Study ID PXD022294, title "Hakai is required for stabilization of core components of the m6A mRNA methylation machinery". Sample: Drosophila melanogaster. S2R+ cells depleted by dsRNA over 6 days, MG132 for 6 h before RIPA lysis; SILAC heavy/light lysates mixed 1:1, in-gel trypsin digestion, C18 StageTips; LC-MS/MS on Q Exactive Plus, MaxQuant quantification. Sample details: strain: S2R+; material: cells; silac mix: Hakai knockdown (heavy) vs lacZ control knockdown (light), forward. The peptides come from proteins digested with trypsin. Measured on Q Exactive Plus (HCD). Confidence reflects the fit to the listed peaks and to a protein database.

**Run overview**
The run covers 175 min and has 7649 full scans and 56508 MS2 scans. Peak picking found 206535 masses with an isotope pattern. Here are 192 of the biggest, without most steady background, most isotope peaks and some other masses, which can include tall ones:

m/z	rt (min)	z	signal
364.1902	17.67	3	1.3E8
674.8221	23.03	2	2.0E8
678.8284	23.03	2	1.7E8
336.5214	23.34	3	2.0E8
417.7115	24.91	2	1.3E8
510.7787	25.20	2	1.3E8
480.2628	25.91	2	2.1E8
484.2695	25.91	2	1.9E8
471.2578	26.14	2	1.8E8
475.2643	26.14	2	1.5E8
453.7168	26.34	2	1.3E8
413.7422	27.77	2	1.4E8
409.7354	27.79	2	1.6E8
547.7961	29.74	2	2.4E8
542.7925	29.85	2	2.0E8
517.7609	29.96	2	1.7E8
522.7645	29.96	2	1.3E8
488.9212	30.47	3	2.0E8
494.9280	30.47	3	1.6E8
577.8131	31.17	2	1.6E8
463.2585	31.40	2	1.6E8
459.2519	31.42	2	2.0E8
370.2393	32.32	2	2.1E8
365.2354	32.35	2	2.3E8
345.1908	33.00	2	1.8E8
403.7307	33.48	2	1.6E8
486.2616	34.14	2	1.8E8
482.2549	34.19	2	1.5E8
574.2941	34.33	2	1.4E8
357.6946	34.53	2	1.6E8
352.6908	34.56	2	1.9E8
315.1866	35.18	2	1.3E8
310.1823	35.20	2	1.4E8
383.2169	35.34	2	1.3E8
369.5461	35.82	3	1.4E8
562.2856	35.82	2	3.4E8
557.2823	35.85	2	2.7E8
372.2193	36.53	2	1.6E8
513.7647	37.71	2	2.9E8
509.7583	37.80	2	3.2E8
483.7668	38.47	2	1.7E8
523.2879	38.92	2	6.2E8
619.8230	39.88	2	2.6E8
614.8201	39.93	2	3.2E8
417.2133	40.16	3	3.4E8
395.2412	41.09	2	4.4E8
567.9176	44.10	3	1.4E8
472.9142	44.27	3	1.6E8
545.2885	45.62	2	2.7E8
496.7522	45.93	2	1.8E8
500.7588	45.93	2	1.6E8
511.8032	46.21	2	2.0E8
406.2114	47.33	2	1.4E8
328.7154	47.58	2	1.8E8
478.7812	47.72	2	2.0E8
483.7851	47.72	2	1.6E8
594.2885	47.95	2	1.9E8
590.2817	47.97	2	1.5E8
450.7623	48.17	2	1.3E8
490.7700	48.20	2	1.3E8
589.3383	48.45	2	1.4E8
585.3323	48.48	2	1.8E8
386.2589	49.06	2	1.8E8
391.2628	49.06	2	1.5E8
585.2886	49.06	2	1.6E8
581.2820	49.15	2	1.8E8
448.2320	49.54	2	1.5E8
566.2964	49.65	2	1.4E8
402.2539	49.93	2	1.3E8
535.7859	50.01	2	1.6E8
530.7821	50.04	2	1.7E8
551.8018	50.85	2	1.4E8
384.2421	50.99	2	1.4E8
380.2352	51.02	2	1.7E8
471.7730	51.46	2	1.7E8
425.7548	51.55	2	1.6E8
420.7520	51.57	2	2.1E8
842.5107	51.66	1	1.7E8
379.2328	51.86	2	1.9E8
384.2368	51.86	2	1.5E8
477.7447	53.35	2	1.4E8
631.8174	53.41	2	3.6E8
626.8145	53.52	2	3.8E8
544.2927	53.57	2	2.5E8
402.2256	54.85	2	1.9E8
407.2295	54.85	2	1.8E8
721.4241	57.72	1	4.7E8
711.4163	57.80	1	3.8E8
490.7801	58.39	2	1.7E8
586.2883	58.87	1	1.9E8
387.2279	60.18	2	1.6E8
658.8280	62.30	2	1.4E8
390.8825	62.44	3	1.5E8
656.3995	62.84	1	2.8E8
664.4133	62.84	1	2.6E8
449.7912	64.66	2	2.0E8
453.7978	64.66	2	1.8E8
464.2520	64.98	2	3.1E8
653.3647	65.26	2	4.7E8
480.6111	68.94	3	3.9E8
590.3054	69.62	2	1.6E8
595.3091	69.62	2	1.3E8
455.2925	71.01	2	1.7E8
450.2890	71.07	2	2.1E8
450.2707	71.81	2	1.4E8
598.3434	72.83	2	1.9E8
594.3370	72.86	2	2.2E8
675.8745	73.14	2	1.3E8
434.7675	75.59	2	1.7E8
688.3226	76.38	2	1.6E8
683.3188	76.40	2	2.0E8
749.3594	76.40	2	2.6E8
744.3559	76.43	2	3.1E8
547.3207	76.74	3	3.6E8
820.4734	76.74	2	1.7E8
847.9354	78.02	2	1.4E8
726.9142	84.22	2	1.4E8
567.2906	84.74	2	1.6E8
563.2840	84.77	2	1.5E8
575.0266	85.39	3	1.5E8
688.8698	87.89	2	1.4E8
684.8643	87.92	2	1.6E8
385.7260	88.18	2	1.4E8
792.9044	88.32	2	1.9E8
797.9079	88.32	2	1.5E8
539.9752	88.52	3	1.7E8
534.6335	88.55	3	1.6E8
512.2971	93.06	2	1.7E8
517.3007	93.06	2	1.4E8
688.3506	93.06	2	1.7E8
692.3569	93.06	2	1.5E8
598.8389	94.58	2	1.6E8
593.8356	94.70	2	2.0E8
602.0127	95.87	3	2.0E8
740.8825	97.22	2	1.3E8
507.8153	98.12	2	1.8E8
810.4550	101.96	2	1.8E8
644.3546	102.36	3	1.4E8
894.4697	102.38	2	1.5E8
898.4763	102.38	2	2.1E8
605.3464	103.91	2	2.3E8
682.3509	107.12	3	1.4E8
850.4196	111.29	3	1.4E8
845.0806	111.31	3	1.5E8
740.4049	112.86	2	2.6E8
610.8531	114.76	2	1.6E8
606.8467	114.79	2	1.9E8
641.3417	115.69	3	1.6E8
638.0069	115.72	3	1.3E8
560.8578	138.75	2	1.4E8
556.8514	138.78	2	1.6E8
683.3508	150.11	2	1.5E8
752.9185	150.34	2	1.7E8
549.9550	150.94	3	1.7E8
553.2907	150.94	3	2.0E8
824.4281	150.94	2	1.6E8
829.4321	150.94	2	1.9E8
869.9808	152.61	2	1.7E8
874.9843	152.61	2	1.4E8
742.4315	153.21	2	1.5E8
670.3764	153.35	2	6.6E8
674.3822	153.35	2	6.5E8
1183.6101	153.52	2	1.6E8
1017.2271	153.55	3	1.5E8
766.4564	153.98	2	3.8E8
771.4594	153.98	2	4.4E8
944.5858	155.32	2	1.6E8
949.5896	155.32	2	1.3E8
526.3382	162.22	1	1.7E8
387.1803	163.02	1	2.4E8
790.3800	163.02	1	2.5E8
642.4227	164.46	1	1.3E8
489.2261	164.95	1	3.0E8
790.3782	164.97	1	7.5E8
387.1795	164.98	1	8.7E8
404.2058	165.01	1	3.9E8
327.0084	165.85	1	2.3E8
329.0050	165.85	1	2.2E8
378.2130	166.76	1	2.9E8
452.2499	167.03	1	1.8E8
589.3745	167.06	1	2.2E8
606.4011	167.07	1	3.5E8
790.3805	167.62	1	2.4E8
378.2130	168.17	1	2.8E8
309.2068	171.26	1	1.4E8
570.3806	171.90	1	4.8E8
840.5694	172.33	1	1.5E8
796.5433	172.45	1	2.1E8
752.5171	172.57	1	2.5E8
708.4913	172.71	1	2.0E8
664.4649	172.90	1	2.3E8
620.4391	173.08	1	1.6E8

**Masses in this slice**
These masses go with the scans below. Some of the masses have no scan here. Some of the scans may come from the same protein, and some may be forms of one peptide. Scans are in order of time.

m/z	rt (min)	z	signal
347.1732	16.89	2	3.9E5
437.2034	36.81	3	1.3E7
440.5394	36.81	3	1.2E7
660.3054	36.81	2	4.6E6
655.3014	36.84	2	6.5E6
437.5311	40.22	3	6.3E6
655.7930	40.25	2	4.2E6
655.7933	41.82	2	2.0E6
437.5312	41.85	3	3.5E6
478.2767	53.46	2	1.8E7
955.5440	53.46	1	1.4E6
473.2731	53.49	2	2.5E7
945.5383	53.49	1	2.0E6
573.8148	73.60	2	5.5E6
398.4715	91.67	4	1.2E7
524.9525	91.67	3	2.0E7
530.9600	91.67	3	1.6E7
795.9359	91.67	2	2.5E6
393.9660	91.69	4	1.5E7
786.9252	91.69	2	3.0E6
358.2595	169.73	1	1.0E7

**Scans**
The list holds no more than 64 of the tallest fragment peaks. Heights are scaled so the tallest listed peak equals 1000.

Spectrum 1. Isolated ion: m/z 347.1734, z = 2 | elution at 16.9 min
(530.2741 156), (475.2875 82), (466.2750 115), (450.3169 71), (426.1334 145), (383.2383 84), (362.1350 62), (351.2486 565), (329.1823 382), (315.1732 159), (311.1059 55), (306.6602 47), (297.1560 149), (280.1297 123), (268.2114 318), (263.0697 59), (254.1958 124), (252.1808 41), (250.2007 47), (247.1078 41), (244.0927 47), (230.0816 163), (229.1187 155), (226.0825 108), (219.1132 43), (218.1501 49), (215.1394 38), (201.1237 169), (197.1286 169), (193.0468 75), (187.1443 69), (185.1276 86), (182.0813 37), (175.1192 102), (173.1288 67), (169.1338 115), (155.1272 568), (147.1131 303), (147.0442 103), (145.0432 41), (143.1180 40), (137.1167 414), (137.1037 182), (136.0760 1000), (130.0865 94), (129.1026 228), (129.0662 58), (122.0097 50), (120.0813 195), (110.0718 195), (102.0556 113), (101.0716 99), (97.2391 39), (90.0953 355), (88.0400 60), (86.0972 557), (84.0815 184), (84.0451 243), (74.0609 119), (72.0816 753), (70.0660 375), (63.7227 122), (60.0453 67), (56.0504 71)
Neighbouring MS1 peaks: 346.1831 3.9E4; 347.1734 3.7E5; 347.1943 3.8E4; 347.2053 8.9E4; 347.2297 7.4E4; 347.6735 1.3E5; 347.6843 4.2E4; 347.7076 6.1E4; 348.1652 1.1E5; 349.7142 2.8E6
Proposed sequence: no confident match

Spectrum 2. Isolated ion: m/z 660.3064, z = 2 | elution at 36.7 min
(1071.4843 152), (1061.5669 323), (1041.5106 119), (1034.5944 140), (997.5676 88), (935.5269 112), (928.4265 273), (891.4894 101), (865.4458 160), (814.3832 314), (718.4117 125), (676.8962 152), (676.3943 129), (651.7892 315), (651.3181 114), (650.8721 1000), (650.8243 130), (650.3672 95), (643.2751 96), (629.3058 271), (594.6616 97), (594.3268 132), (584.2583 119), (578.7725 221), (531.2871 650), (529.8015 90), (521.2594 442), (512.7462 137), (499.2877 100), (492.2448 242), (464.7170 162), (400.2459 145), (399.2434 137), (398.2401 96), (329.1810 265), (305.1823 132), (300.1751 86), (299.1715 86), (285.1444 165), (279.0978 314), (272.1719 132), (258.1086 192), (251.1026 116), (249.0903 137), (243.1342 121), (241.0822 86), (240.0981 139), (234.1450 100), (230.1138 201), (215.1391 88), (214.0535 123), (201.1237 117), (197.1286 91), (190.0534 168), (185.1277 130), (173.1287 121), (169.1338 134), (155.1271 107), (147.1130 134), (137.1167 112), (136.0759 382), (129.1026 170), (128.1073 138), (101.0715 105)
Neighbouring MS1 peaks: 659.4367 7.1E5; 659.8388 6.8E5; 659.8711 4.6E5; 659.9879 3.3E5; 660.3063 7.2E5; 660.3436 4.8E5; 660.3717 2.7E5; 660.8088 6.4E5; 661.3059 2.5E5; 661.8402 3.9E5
Proposed sequence: YDLNGQHYGSR[Label:13C(6)15N(4)]
Confidence in the match: 99%
Protein: Nicalin (Q9VKZ7_DROME, Q9VKZ7)
Ions assigned: 521.2594 is y9^2, 136.0759 is immonium Y, 651.7892 is parent-17^2, 814.3832 is y7, 279.0978 is b2, 928.4265 is y8, 629.3058 is y5, 329.1810 is y3, 492.2448 is y4, 578.7725 is y10^2, 464.7170 is y8^2, 512.7462 is y9-17^2, 185.1277 is y1, 1041.5106 is y9, 251.1026 is a2, 101.0715 is immonium Q

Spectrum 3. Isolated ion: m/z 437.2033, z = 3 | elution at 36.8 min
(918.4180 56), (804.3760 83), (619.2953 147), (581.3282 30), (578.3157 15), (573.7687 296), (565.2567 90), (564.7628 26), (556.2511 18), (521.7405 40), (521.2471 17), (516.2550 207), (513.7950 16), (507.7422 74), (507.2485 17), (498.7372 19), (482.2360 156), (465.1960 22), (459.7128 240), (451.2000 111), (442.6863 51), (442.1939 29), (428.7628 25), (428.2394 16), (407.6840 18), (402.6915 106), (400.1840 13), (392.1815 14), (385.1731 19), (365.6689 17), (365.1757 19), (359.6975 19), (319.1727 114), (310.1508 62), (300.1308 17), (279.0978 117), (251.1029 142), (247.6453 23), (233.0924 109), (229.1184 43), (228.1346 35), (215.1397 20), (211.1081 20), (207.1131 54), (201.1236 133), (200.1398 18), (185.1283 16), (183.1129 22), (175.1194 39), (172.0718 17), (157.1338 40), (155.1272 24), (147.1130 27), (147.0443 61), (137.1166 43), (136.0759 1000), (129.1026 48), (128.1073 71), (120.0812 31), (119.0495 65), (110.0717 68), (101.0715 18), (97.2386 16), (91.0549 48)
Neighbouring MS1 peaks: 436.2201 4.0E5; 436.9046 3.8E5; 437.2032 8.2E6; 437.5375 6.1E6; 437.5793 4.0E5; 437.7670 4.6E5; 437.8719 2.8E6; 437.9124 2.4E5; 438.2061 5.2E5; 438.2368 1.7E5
Against scan 2, the neutral mass is about 10.01 Da lighter. Shared peaks include that scan's b2. Shifted by that mass: that scan's y1 to 175.1194, y3 to 319.1727, y4 to 482.2360, y5 to 619.2953, y7 to 804.3760.
Proposed sequence: YDLNGQHYGSR
Confidence in the match: 99%
Protein: Nicalin (Q9VKZ7_DROME, Q9VKZ7)
Ions assigned: 136.0759 is immonium Y, 573.7687 is y10^2, 459.7128 is y8^2, 516.2550 is y9^2, 482.2360 is y4, 619.2953 is y5, 251.1029 is a2, 201.1236 is internal-DL-28, 279.0978 is b2, 319.1727 is y3, 451.2000 is y8-17^2, 402.6915 is y7^2, 565.2567 is y10-17^2, 804.3760 is y7, 507.7422 is y9-17^2, 110.0717 is immonium H, 310.1508 is y5^2, 918.4180 is y8, 229.1184 is internal-DL, 175.1194 is y1, 228.1346 is internal-LN, 564.7628 is y10-18^2, 365.1757 is y6-18^2, 200.1398 is internal-LN-28, 101.0715 is immonium Q, 365.6689 is y6-17^2, 507.2485 is y9-18^2, 300.1308 is internal-NGQ, 172.0718 is internal-NG, 392.1815 is b3, 400.1840 is internal-DLNG

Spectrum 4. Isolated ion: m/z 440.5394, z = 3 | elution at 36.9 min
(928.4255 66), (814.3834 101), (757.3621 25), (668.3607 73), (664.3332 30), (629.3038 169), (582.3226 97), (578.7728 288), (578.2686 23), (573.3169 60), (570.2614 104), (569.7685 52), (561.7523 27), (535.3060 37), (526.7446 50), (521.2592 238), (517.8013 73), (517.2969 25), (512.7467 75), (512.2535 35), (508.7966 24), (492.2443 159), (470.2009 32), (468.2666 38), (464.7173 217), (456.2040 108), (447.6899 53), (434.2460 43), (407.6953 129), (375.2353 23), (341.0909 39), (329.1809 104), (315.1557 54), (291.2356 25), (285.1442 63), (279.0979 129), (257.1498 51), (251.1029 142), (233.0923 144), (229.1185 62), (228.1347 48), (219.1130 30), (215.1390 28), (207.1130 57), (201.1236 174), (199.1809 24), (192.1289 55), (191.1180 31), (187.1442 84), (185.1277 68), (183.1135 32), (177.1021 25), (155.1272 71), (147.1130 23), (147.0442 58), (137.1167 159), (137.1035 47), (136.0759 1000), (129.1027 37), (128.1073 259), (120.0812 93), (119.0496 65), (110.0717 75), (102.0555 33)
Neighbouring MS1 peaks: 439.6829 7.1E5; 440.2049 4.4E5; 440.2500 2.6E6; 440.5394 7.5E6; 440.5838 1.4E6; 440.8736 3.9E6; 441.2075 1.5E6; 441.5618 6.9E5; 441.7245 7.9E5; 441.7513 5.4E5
The same neutral mass as scan 2, in a different charge state and at about the same time. Shared peaks include scan 2's y3, y4, y5, y7, y8, y8^2, y9^2 and y10^2.
Proposed sequence: YDLNGQHYGSR[Label:13C(6)15N(4)]
Confidence in the match: 99%
Protein: Nicalin (Q9VKZ7_DROME, Q9VKZ7)
Ions assigned: 136.0759 is immonium Y, 578.7728 is y10^2, 521.2592 is y9^2, 464.7173 is y8^2, 201.1236 is internal-DL-28, 629.3038 is y5, 492.2443 is y4, 251.1029 is a2, 279.0979 is b2, 407.6953 is y7^2, 456.2040 is y8-17^2, 570.2614 is y10-17^2, 329.1809 is y3, 814.3834 is y7, 110.0717 is immonium H, 512.7467 is y9-17^2, 185.1277 is y1, 928.4255 is y8, 229.1185 is internal-DL, 315.1557 is y5^2, 569.7685 is y10-18^2, 228.1347 is internal-LN, 512.2535 is y9-18^2, 757.3621 is y6

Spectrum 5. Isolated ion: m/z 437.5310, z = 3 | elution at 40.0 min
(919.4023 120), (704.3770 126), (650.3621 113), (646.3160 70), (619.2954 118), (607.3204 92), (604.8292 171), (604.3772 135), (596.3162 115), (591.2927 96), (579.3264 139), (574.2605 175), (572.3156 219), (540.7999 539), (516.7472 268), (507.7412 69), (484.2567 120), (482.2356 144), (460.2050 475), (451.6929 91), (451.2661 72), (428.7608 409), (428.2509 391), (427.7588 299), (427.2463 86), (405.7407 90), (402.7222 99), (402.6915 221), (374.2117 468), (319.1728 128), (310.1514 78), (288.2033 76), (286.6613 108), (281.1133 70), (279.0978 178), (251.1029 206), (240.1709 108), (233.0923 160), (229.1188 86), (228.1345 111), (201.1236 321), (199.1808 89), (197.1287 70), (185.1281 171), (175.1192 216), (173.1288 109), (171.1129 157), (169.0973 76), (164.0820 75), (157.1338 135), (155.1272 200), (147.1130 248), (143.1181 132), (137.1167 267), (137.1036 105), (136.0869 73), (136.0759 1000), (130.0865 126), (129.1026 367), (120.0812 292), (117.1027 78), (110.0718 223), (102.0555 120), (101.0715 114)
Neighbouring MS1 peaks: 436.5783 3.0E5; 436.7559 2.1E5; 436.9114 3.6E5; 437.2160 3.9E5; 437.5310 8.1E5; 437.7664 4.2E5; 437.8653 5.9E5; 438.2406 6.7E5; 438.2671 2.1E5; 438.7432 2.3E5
Against scan 3, the neutral mass is about 0.98 Da heavier. Shared peaks include that scan's b2, y1, y3, y4, y5, y5^2 and y7^2. Moved by the same mass, divided by the ion's charge: that scan's y8 to 919.4023, y8^2 to 460.2050, y9^2 to 516.7472, y10^2 to 574.2605.
Proposed sequence: YDLN[Deamidated]GQHYGSR
Confidence in the match: 98%
Protein: Nicalin (Q9VKZ7_DROME, Q9VKZ7)
Ions assigned: 136.0759 is immonium Y, 460.2050 is y8^2, 516.7472 is y9^2, 110.0718 is immonium H, 402.6915 is y7^2, 175.1192 is y1, 251.1029 is a2, 279.0978 is b2, 574.2605 is y10^2, 482.2356 is y4, 319.1728 is y3, 919.4023 is y8, 619.2954 is y5, 101.0715 is immonium Q, 451.6929 is y8-17^2, 310.1514 is y5^2, 507.7412 is y9-18^2

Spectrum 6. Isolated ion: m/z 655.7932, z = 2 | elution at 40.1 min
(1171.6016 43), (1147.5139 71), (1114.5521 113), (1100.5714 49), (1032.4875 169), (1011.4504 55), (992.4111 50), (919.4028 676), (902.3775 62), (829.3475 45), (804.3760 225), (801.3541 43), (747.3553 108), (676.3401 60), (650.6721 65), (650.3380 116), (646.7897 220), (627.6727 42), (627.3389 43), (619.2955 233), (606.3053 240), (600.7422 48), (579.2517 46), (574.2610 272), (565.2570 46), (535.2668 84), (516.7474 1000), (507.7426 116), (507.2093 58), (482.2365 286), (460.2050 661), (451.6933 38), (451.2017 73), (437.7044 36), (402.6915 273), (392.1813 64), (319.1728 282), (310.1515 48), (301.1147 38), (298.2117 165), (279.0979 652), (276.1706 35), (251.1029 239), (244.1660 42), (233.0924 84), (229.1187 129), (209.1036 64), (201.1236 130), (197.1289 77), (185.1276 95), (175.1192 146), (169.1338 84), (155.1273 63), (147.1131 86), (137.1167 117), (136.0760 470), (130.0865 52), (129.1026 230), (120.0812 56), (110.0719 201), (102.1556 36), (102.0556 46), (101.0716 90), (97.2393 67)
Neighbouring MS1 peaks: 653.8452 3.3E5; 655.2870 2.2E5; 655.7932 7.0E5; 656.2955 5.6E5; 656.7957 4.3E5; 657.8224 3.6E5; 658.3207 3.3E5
Same neutral mass as scan 5, at another charge and at about the same time. Recurring here: scan 5's y4, y5, y5^2, y7^2, y8, y8^2, y9^2 and y10^2.
Proposed sequence: YDLN[Deamidated]GQHYGSR
Confidence in the match: 99%
Protein: Nicalin (Q9VKZ7_DROME, Q9VKZ7)
Ions assigned: 516.7474 is y9^2, 919.4028 is y8, 460.2050 is y8^2, 279.0979 is b2, 136.0760 is immonium Y, 482.2365 is y4, 319.1728 is y3, 402.6915 is y7^2, 574.2610 is y10^2, 251.1029 is a2, 619.2955 is y5, 804.3760 is y7, 646.7897 is parent-18^2, 110.0719 is immonium H, 1032.4875 is y9, 175.1192 is y1, 201.1236 is internal-DL-28, 229.1187 is internal-DL, 507.7426 is y9-18^2, 747.3553 is y6, 101.0716 is immonium Q, 451.2017 is y8-18^2, 1147.5139 is y10, 392.1813 is b3, 902.3775 is y8-17, 507.2093 is b4, 992.4111 is b8, 310.1515 is y5^2, 565.2570 is y10-18^2, 829.3475 is b7, 801.3541 is a7, 451.6933 is y8-17^2, 301.1147 is internal-N[Deamidated]GQ

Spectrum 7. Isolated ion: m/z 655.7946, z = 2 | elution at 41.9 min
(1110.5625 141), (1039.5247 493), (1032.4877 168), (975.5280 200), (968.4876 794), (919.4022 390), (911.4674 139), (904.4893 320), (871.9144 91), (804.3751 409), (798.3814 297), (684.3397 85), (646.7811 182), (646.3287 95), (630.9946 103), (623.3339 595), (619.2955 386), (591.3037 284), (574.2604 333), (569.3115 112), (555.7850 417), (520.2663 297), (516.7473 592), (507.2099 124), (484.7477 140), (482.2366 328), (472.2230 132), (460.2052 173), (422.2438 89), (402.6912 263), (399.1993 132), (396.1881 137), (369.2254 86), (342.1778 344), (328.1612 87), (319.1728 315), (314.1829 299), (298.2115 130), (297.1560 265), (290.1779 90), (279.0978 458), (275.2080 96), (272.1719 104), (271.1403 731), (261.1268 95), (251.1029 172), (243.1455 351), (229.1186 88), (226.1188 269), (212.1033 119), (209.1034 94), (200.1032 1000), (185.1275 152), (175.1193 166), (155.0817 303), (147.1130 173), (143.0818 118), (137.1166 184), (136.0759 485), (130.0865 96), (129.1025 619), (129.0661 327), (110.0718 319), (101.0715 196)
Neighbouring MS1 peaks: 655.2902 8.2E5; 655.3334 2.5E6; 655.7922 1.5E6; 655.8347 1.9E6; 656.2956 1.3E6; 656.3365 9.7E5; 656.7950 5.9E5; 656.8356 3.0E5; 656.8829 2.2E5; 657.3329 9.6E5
The same precursor as scan 6, but 2 min later. Shared peaks include scan 6's y5, y7, y7^2, y8, y8^2, y9, y9^2 and y10^2.
Proposed sequence: YDLN[Deamidated]GQHYGSR
Confidence in the match: 99%
Protein: Nicalin (Q9VKZ7_DROME, Q9VKZ7)
Ions assigned: 516.7473 is y9^2, 136.0759 is immonium Y, 279.0978 is b2, 804.3751 is y7, 919.4022 is y8, 619.2955 is y5, 574.2604 is y10^2, 482.2366 is y4, 110.0718 is immonium H, 319.1728 is y3, 402.6912 is y7^2, 101.0715 is immonium Q, 646.7811 is parent-18^2, 460.2052 is y8^2, 251.1029 is a2, 1032.4877 is y9, 175.1193 is y1, 507.2099 is b4

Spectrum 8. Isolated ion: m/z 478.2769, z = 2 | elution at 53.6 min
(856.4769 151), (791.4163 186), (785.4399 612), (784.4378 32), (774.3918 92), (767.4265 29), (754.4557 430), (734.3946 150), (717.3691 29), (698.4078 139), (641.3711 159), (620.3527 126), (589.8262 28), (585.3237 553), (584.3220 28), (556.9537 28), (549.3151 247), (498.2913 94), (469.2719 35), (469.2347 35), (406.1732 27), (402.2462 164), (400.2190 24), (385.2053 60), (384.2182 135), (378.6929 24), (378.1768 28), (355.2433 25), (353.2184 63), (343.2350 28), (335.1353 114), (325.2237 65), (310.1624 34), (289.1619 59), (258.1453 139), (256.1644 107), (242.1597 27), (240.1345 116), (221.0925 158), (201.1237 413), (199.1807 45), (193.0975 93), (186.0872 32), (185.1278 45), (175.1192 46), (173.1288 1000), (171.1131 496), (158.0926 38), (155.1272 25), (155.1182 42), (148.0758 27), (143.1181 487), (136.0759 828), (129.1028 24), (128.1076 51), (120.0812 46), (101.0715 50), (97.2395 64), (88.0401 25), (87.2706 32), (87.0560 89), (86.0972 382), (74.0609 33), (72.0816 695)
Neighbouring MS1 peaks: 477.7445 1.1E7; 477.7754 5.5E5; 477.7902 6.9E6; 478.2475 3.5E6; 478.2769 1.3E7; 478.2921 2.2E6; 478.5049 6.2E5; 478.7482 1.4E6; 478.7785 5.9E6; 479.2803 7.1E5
Proposed sequence: VASISLEAR[Label:13C(6)15N(4)]
Confidence in the match: 99%
Protein: Nicalin (Q9VKZ7_DROME, Q9VKZ7)
Ions assigned: 173.1288 is internal-SI-28, 72.0816 is immonium V, 785.4399 is y7, 585.3237 is y5, 171.1131 is b2, 143.1181 is a2, 201.1237 is internal-SI, 86.0972 is immonium L/I, 856.4769 is y8, 698.4078 is y6, 258.1453 is b3, 384.2182 is y7-18^2, 240.1345 is b3-18, 256.1644 is y2, 498.2913 is y4, 353.2184 is b4-18, 385.2053 is y3, 185.1278 is y1, 469.2719 is parent-18^2, 767.4265 is y7-18

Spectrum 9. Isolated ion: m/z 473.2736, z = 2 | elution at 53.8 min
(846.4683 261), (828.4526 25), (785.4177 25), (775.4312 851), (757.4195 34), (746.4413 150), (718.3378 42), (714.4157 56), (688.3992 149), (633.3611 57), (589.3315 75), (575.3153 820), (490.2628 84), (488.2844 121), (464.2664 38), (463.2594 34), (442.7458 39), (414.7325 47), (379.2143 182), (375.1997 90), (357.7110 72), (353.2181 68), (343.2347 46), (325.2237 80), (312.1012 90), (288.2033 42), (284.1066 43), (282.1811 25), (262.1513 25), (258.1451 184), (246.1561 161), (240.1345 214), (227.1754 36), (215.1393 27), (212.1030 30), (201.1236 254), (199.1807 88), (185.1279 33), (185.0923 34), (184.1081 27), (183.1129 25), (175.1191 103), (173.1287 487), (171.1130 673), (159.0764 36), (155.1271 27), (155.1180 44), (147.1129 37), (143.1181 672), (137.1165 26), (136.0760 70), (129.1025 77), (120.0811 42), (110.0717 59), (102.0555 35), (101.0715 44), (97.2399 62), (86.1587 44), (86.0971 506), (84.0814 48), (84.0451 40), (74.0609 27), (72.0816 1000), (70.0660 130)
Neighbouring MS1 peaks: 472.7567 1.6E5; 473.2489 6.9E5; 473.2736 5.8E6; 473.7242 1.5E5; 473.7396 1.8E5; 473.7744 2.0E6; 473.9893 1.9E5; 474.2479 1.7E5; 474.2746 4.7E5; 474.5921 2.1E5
Against scan 8, the neutral mass is about 10.01 Da lighter. Shared peaks include that scan's b2 and b3. Shifted by that mass: scan 8's y1 to 175.1191, y2 to 246.1561, y3 to 375.1997, y4 to 488.2844, y5 to 575.3153.
Proposed sequence: VASISLEAR
Confidence in the match: 99%
Protein: Nicalin (Q9VKZ7_DROME, Q9VKZ7)
Ions assigned: 72.0816 is immonium V, 775.4312 is y7, 575.3153 is y5, 171.1130 is b2, 143.1181 is a2, 86.0971 is immonium L/I, 173.1287 is internal-SI-28, 846.4683 is y8, 201.1236 is internal-SI, 240.1345 is b3-18, 258.1451 is b3, 379.2143 is y7-18^2, 246.1561 is y2, 688.3992 is y6, 488.2844 is y4, 175.1191 is y1, 375.1997 is y3, 353.2181 is b4-18, 414.7325 is y8-18^2, 84.0451 is immonium E-18, 464.2664 is parent-18^2, 159.0764 is internal-AS, 102.0555 is immonium E, 757.4195 is y7-18, 828.4526 is y8-18, 183.1129 is internal-SI-18

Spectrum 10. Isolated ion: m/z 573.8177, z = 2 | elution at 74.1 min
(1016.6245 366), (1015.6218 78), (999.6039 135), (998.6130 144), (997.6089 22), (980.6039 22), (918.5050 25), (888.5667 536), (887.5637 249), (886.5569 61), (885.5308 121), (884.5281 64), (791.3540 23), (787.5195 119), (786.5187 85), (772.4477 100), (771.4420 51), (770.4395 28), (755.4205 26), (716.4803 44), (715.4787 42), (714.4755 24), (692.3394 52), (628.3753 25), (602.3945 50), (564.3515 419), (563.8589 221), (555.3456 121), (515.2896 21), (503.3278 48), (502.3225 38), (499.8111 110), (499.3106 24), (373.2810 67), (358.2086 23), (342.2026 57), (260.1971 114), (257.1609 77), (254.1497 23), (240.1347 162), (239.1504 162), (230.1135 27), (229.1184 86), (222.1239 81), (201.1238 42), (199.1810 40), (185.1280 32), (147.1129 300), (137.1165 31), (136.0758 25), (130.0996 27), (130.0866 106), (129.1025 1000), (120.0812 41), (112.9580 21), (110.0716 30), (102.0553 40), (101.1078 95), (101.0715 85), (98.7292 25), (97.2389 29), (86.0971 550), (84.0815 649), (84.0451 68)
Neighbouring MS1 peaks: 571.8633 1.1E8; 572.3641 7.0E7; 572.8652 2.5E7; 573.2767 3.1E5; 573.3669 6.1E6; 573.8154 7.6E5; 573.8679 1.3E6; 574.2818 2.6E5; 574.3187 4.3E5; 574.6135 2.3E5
Proposed sequence: no peptide assigned

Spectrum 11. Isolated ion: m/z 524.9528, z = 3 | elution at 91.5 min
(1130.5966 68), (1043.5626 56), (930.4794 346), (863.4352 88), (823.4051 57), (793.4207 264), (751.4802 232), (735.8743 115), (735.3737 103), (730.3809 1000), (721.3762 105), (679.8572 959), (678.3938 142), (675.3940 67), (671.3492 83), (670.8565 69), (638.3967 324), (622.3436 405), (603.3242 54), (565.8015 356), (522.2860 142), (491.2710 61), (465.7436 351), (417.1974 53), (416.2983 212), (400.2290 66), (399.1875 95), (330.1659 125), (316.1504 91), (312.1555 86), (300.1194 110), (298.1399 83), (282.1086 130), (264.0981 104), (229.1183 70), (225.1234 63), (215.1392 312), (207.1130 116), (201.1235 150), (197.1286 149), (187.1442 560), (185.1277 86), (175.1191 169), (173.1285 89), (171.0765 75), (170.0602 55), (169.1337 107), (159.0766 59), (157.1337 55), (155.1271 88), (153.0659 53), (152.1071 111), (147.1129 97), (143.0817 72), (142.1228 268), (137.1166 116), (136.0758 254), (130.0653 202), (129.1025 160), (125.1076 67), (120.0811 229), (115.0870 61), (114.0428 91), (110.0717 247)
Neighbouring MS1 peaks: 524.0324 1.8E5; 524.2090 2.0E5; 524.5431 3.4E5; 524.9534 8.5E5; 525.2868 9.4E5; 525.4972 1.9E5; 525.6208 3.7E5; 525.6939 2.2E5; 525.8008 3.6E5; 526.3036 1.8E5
Proposed sequence: LTDLSIHDFDKLR
Confidence in the match: 99%
Protein: Nicalin (Q9VKZ7_DROME, Q9VKZ7)
Ions assigned: 730.3809 is y12^2, 679.8572 is y11^2, 187.1442 is a2, 622.3436 is y10^2, 565.8015 is y9^2, 465.7436 is y7^2, 930.4794 is y7, 215.1392 is b2, 793.4207 is y6, 110.0717 is immonium H, 120.0811 is immonium F, 416.2983 is y3, 175.1191 is y1, 201.1235 is internal-LS, 197.1286 is b2-18, 522.2860 is y8^2, 678.3938 is y5, 330.1659 is b3, 721.3762 is y12-18^2, 316.1504 is internal-DLS, 173.1285 is internal-LS-28, 312.1555 is b3-18, 298.1399 is internal-DLS-18, 671.3492 is y11-17^2, 229.1183 is internal-DL, 670.8565 is y11-18^2, 1130.5966 is y9, 1043.5626 is y8, 417.1974 is internal-TDLS

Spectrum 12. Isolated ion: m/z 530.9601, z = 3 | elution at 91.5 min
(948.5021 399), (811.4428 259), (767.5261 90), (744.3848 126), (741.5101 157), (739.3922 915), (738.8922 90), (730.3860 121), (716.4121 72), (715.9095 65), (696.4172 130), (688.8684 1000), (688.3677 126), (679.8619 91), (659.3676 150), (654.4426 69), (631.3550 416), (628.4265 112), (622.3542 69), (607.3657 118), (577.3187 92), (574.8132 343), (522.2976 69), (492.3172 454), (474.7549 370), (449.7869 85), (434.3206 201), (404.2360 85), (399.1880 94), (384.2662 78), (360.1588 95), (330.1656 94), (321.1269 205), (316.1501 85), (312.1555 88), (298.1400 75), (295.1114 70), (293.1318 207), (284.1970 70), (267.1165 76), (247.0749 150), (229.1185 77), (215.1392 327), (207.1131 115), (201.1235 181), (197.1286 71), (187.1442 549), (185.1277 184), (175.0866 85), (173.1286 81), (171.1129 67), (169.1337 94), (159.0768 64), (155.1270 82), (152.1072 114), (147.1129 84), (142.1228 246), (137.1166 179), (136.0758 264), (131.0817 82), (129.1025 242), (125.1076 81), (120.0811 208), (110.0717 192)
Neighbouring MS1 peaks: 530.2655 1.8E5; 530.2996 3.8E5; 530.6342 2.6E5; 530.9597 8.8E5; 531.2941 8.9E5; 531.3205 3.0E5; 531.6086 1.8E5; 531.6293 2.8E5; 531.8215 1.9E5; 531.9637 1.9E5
Relative to scan 11, this peptide measures about 18.02 Da heavier. Recurring here: that scan's b2 and b3. Shifted by that mass, divided by the ion's charge: scan 11's y3 to 434.3206, y5 to 696.4172, y6 to 811.4428, y7 to 948.5021, y7^2 to 474.7549.
Proposed sequence: LTDLSIHDFDK[Label:13C(6)15N(2)]LR[Label:13C(6)15N(4)]
Confidence in the match: 99%
Protein: Nicalin (Q9VKZ7_DROME, Q9VKZ7)
Ions assigned: 688.8684 is y11^2, 739.3922 is y12^2, 187.1442 is a2, 631.3550 is y10^2, 948.5021 is y7, 474.7549 is y7^2, 574.8132 is y9^2, 215.1392 is b2, 811.4428 is y6, 120.0811 is immonium F, 434.3206 is y3, 110.0717 is immonium H, 185.1277 is y1, 201.1235 is internal-LS, 696.4172 is y5, 730.3860 is y12-18^2, 330.1656 is b3, 679.8619 is y11-18^2, 312.1555 is b3-18, 316.1501 is internal-DLS, 173.1286 is internal-LS-28, 229.1185 is internal-DL, 298.1400 is internal-DLS-18, 197.1286 is b2-18, 622.3542 is y10-18^2

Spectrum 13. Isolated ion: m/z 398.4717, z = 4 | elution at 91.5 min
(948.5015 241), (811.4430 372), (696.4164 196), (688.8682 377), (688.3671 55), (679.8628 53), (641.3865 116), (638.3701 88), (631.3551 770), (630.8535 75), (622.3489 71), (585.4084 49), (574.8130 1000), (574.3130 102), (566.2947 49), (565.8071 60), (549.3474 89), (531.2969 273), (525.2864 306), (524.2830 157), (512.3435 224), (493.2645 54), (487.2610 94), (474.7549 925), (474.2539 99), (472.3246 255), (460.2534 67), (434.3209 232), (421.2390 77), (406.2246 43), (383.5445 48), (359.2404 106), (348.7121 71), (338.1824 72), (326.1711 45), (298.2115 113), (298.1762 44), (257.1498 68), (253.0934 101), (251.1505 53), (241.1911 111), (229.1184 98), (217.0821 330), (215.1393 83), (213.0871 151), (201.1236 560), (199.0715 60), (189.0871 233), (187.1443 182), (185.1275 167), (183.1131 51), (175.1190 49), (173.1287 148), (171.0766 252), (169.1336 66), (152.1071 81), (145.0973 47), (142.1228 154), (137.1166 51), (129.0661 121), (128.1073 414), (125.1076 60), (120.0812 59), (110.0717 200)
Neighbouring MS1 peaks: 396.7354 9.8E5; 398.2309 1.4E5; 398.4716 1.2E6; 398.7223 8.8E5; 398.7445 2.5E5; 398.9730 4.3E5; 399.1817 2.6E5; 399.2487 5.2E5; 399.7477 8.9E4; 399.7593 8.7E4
Same neutral mass as scan 12, at another charge and at about the same time. Recurring here: that scan's y3, y5, y6, y7, y7^2, y9^2, y10^2 and y11^2.
Proposed sequence: LTDLSIHDFDK[Label:13C(6)15N(2)]LR[Label:13C(6)15N(4)]
Confidence in the match: 99%
Protein: Nicalin (Q9VKZ7_DROME, Q9VKZ7)
Ions assigned: 574.8130 is y9^2, 474.7549 is y7^2, 631.3551 is y10^2, 201.1236 is internal-LS, 688.8682 is y11^2, 811.4430 is y6, 217.0821 is internal-TD, 531.2969 is y8^2, 948.5015 is y7, 189.0871 is internal-TD-28, 434.3209 is y3, 110.0717 is immonium H, 696.4164 is y5, 187.1443 is a2, 185.1275 is y1, 173.1287 is internal-LS-28, 298.2115 is y2, 253.0934 is internal-HD, 229.1184 is internal-DL, 549.3474 is y4, 215.1393 is b2, 421.2390 is y10^3, 338.1824 is internal-SIH, 622.3489 is y10-18^2, 348.7121 is y5^2, 565.8071 is y9-18^2, 199.0715 is internal-TD-18, 120.0812 is immonium F, 493.2645 is y12^3, 251.1505 is internal-IH, 679.8628 is y11-18^2, 183.1131 is internal-LS-18, 566.2947 is y9-17^2, 383.5445 is y9^3, 406.2246 is y6^2

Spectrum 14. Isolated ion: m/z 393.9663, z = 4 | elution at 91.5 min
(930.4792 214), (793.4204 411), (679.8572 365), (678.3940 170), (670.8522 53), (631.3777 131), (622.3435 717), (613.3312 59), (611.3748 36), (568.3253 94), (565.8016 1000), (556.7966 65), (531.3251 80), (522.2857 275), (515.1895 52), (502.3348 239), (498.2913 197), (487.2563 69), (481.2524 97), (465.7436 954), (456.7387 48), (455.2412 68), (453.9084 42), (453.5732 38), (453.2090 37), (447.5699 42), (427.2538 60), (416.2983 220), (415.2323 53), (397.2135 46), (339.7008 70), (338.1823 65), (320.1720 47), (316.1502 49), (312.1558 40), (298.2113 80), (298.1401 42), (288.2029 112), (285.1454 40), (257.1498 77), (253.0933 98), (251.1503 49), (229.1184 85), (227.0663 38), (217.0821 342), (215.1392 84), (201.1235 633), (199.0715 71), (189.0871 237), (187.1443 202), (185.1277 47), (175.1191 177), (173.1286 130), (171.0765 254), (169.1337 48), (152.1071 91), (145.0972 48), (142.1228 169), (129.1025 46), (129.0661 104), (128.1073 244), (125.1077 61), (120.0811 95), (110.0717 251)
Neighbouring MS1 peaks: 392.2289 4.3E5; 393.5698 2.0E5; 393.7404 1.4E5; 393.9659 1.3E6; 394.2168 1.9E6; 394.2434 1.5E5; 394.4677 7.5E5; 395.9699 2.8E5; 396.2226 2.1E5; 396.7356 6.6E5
The same neutral mass as scan 11, in a different charge state and at about the same time. Recurring here: scan 11's y5, y6, y7, y7^2, y8^2, y9^2, y10^2 and y11^2.
Proposed sequence: LTDLSIHDFDKLR
Confidence in the match: 99%
Protein: Nicalin (Q9VKZ7_DROME, Q9VKZ7)
Ions assigned: 565.8016 is y9^2, 465.7436 is y7^2, 622.3435 is y10^2, 201.1235 is internal-LS, 793.4204 is y6, 679.8572 is y11^2, 217.0821 is internal-TD, 522.2857 is y8^2, 110.0717 is immonium H, 189.0871 is internal-TD-28, 416.2983 is y3, 930.4792 is y7, 187.1443 is a2, 175.1191 is y1, 678.3940 is y5, 173.1286 is internal-LS-28, 288.2029 is y2, 253.0933 is internal-HD, 120.0811 is immonium F, 229.1184 is internal-DL, 215.1392 is b2, 531.3251 is y4, 199.0715 is internal-TD-18, 339.7008 is y5^2, 487.2563 is y12^3, 338.1823 is internal-SIH, 556.7966 is y9-18^2, 415.2323 is y10^3, 670.8522 is y11-18^2, 515.1895 is internal-HDFD, 251.1503 is internal-IH, 316.1502 is internal-DLS, 456.7387 is y7-18^2, 320.1720 is internal-SIH-18, 397.2135 is y6^2, 453.9084 is y11^3 iso1, 298.1401 is internal-DLS-18, 312.1558 is b3-18, 453.5732 is y11^3, 453.2090 is internal-SIHD

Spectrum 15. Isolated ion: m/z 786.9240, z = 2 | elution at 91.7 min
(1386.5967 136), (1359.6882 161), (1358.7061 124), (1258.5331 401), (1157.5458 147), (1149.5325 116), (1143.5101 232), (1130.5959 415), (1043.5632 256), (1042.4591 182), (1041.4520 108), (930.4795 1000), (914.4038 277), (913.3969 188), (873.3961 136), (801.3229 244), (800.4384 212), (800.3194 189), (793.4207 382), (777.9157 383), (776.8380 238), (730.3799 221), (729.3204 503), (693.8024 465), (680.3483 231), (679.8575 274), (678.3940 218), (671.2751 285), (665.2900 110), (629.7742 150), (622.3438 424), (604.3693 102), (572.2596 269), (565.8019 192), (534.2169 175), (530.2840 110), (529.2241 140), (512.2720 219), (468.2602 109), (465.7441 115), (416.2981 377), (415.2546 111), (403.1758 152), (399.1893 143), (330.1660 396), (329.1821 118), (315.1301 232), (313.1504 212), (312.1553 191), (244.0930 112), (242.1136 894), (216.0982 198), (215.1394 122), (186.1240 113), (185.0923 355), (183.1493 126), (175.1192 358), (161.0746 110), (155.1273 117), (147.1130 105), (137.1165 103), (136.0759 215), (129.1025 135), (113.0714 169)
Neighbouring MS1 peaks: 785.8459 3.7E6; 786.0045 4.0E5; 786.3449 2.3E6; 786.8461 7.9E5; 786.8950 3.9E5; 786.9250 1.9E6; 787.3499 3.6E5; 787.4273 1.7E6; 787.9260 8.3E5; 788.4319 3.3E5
The same neutral mass as scan 14, at another charge and at about the same time. Recurring here: that scan's y3, y5, y6, y7, y7^2, y9^2, y10^2 and y11^2.
Proposed sequence: LTDLSIHDFDKLR
Confidence in the match: 99%
Protein: Nicalin (Q9VKZ7_DROME, Q9VKZ7)
Ions assigned: 930.4795 is y7, 622.3438 is y10^2, 1130.5959 is y9, 330.1660 is b3, 777.9157 is parent-18^2, 793.4207 is y6, 416.2981 is y3, 175.1192 is y1, 679.8575 is y11^2, 1043.5632 is y8, 730.3799 is y12^2, 512.2720 is b5-18, 678.3940 is y5, 565.8019 is y9^2, 312.1553 is b3-18, 1157.5458 is b10, 1358.7061 is y11, 215.1394 is b2, 465.7441 is y7^2, 530.2840 is b5

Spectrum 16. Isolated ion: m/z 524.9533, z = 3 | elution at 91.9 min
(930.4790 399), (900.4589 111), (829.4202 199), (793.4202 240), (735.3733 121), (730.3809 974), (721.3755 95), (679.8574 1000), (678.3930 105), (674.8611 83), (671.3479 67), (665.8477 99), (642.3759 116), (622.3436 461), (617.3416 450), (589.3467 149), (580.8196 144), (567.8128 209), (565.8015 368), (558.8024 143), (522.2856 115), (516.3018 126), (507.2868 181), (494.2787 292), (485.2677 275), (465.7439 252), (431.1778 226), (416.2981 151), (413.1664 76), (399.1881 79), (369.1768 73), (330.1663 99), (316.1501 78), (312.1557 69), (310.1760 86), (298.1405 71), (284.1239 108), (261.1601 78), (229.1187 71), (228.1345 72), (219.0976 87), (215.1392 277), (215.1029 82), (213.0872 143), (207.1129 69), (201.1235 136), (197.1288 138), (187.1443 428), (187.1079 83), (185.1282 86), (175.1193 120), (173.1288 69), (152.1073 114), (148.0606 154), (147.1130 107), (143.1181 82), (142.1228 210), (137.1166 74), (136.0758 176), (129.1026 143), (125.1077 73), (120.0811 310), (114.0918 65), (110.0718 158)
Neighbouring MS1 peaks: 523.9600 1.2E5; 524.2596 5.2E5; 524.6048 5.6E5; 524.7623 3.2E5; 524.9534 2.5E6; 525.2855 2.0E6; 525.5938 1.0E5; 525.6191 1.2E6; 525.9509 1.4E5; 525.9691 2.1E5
Same precursor as scan 11 and at about the same time. Shared peaks include that scan's y6, y7, y7^2, y8^2, y9^2, y10^2, y11^2 and y12^2.
Proposed sequence: LTDLSIHDFDKLR
Confidence in the match: 99%
Protein: Nicalin (Q9VKZ7_DROME, Q9VKZ7)
Ions assigned: 679.8574 is y11^2, 730.3809 is y12^2, 622.3436 is y10^2, 187.1443 is a2, 930.4790 is y7, 565.8015 is y9^2, 120.0811 is immonium F, 215.1392 is b2, 465.7439 is y7^2, 793.4202 is y6, 110.0718 is immonium H, 416.2981 is y3, 197.1288 is b2-18, 201.1235 is internal-LS, 175.1193 is y1, 522.2856 is y8^2, 678.3930 is y5, 330.1663 is b3, 721.3755 is y12-18^2, 316.1501 is internal-DLS, 298.1405 is internal-DLS-18, 229.1187 is internal-DL, 312.1557 is b3-18, 173.1288 is internal-LS-28, 671.3479 is y11-17^2

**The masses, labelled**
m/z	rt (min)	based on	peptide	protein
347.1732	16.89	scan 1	unassigned	-
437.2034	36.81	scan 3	YDLNGQHYGSR	Nicalin (Q9VKZ7)
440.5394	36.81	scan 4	YDLNGQHYGSR[Label:13C(6)15N(4)]	Nicalin (Q9VKZ7)
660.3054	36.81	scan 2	YDLNGQHYGSR[Label:13C(6)15N(4)]	Nicalin (Q9VKZ7)
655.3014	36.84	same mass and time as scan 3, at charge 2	YDLNGQHYGSR	Nicalin (Q9VKZ7)
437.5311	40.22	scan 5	YDLN[Deamidated]GQHYGSR	Nicalin (Q9VKZ7)
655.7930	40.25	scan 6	YDLN[Deamidated]GQHYGSR	Nicalin (Q9VKZ7)
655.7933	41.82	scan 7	YDLN[Deamidated]GQHYGSR	Nicalin (Q9VKZ7)
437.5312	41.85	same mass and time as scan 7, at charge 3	YDLN[Deamidated]GQHYGSR	Nicalin (Q9VKZ7)
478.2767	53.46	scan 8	VASISLEAR[Label:13C(6)15N(4)]	Nicalin (Q9VKZ7)
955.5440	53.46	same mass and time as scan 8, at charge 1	VASISLEAR[Label:13C(6)15N(4)]	Nicalin (Q9VKZ7)
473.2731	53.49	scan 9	VASISLEAR	Nicalin (Q9VKZ7)
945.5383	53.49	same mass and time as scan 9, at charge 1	VASISLEAR	Nicalin (Q9VKZ7)
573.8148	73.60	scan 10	unassigned	-
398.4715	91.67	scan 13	LTDLSIHDFDK[Label:13C(6)15N(2)]LR[Label:13C(6)15N(4)]	Nicalin (Q9VKZ7)
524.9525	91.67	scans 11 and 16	LTDLSIHDFDKLR	Nicalin (Q9VKZ7)
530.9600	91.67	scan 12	LTDLSIHDFDK[Label:13C(6)15N(2)]LR[Label:13C(6)15N(4)]	Nicalin (Q9VKZ7)
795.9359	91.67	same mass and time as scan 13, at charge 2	LTDLSIHDFDK[Label:13C(6)15N(2)]LR[Label:13C(6)15N(4)]	Nicalin (Q9VKZ7)
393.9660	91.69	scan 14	LTDLSIHDFDKLR	Nicalin (Q9VKZ7)
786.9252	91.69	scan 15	LTDLSIHDFDKLR	Nicalin (Q9VKZ7)
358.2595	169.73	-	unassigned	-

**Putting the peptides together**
- Scans 2, 3, 4, 5, 6, 7, 8, 9, 11, 12, 13, 14, 15 and 16: 3 peptides of Nicalin (Q9VKZ7_DROME, Q9VKZ7). These scans cover residues 46-65 and 81-93 of its 561 residues.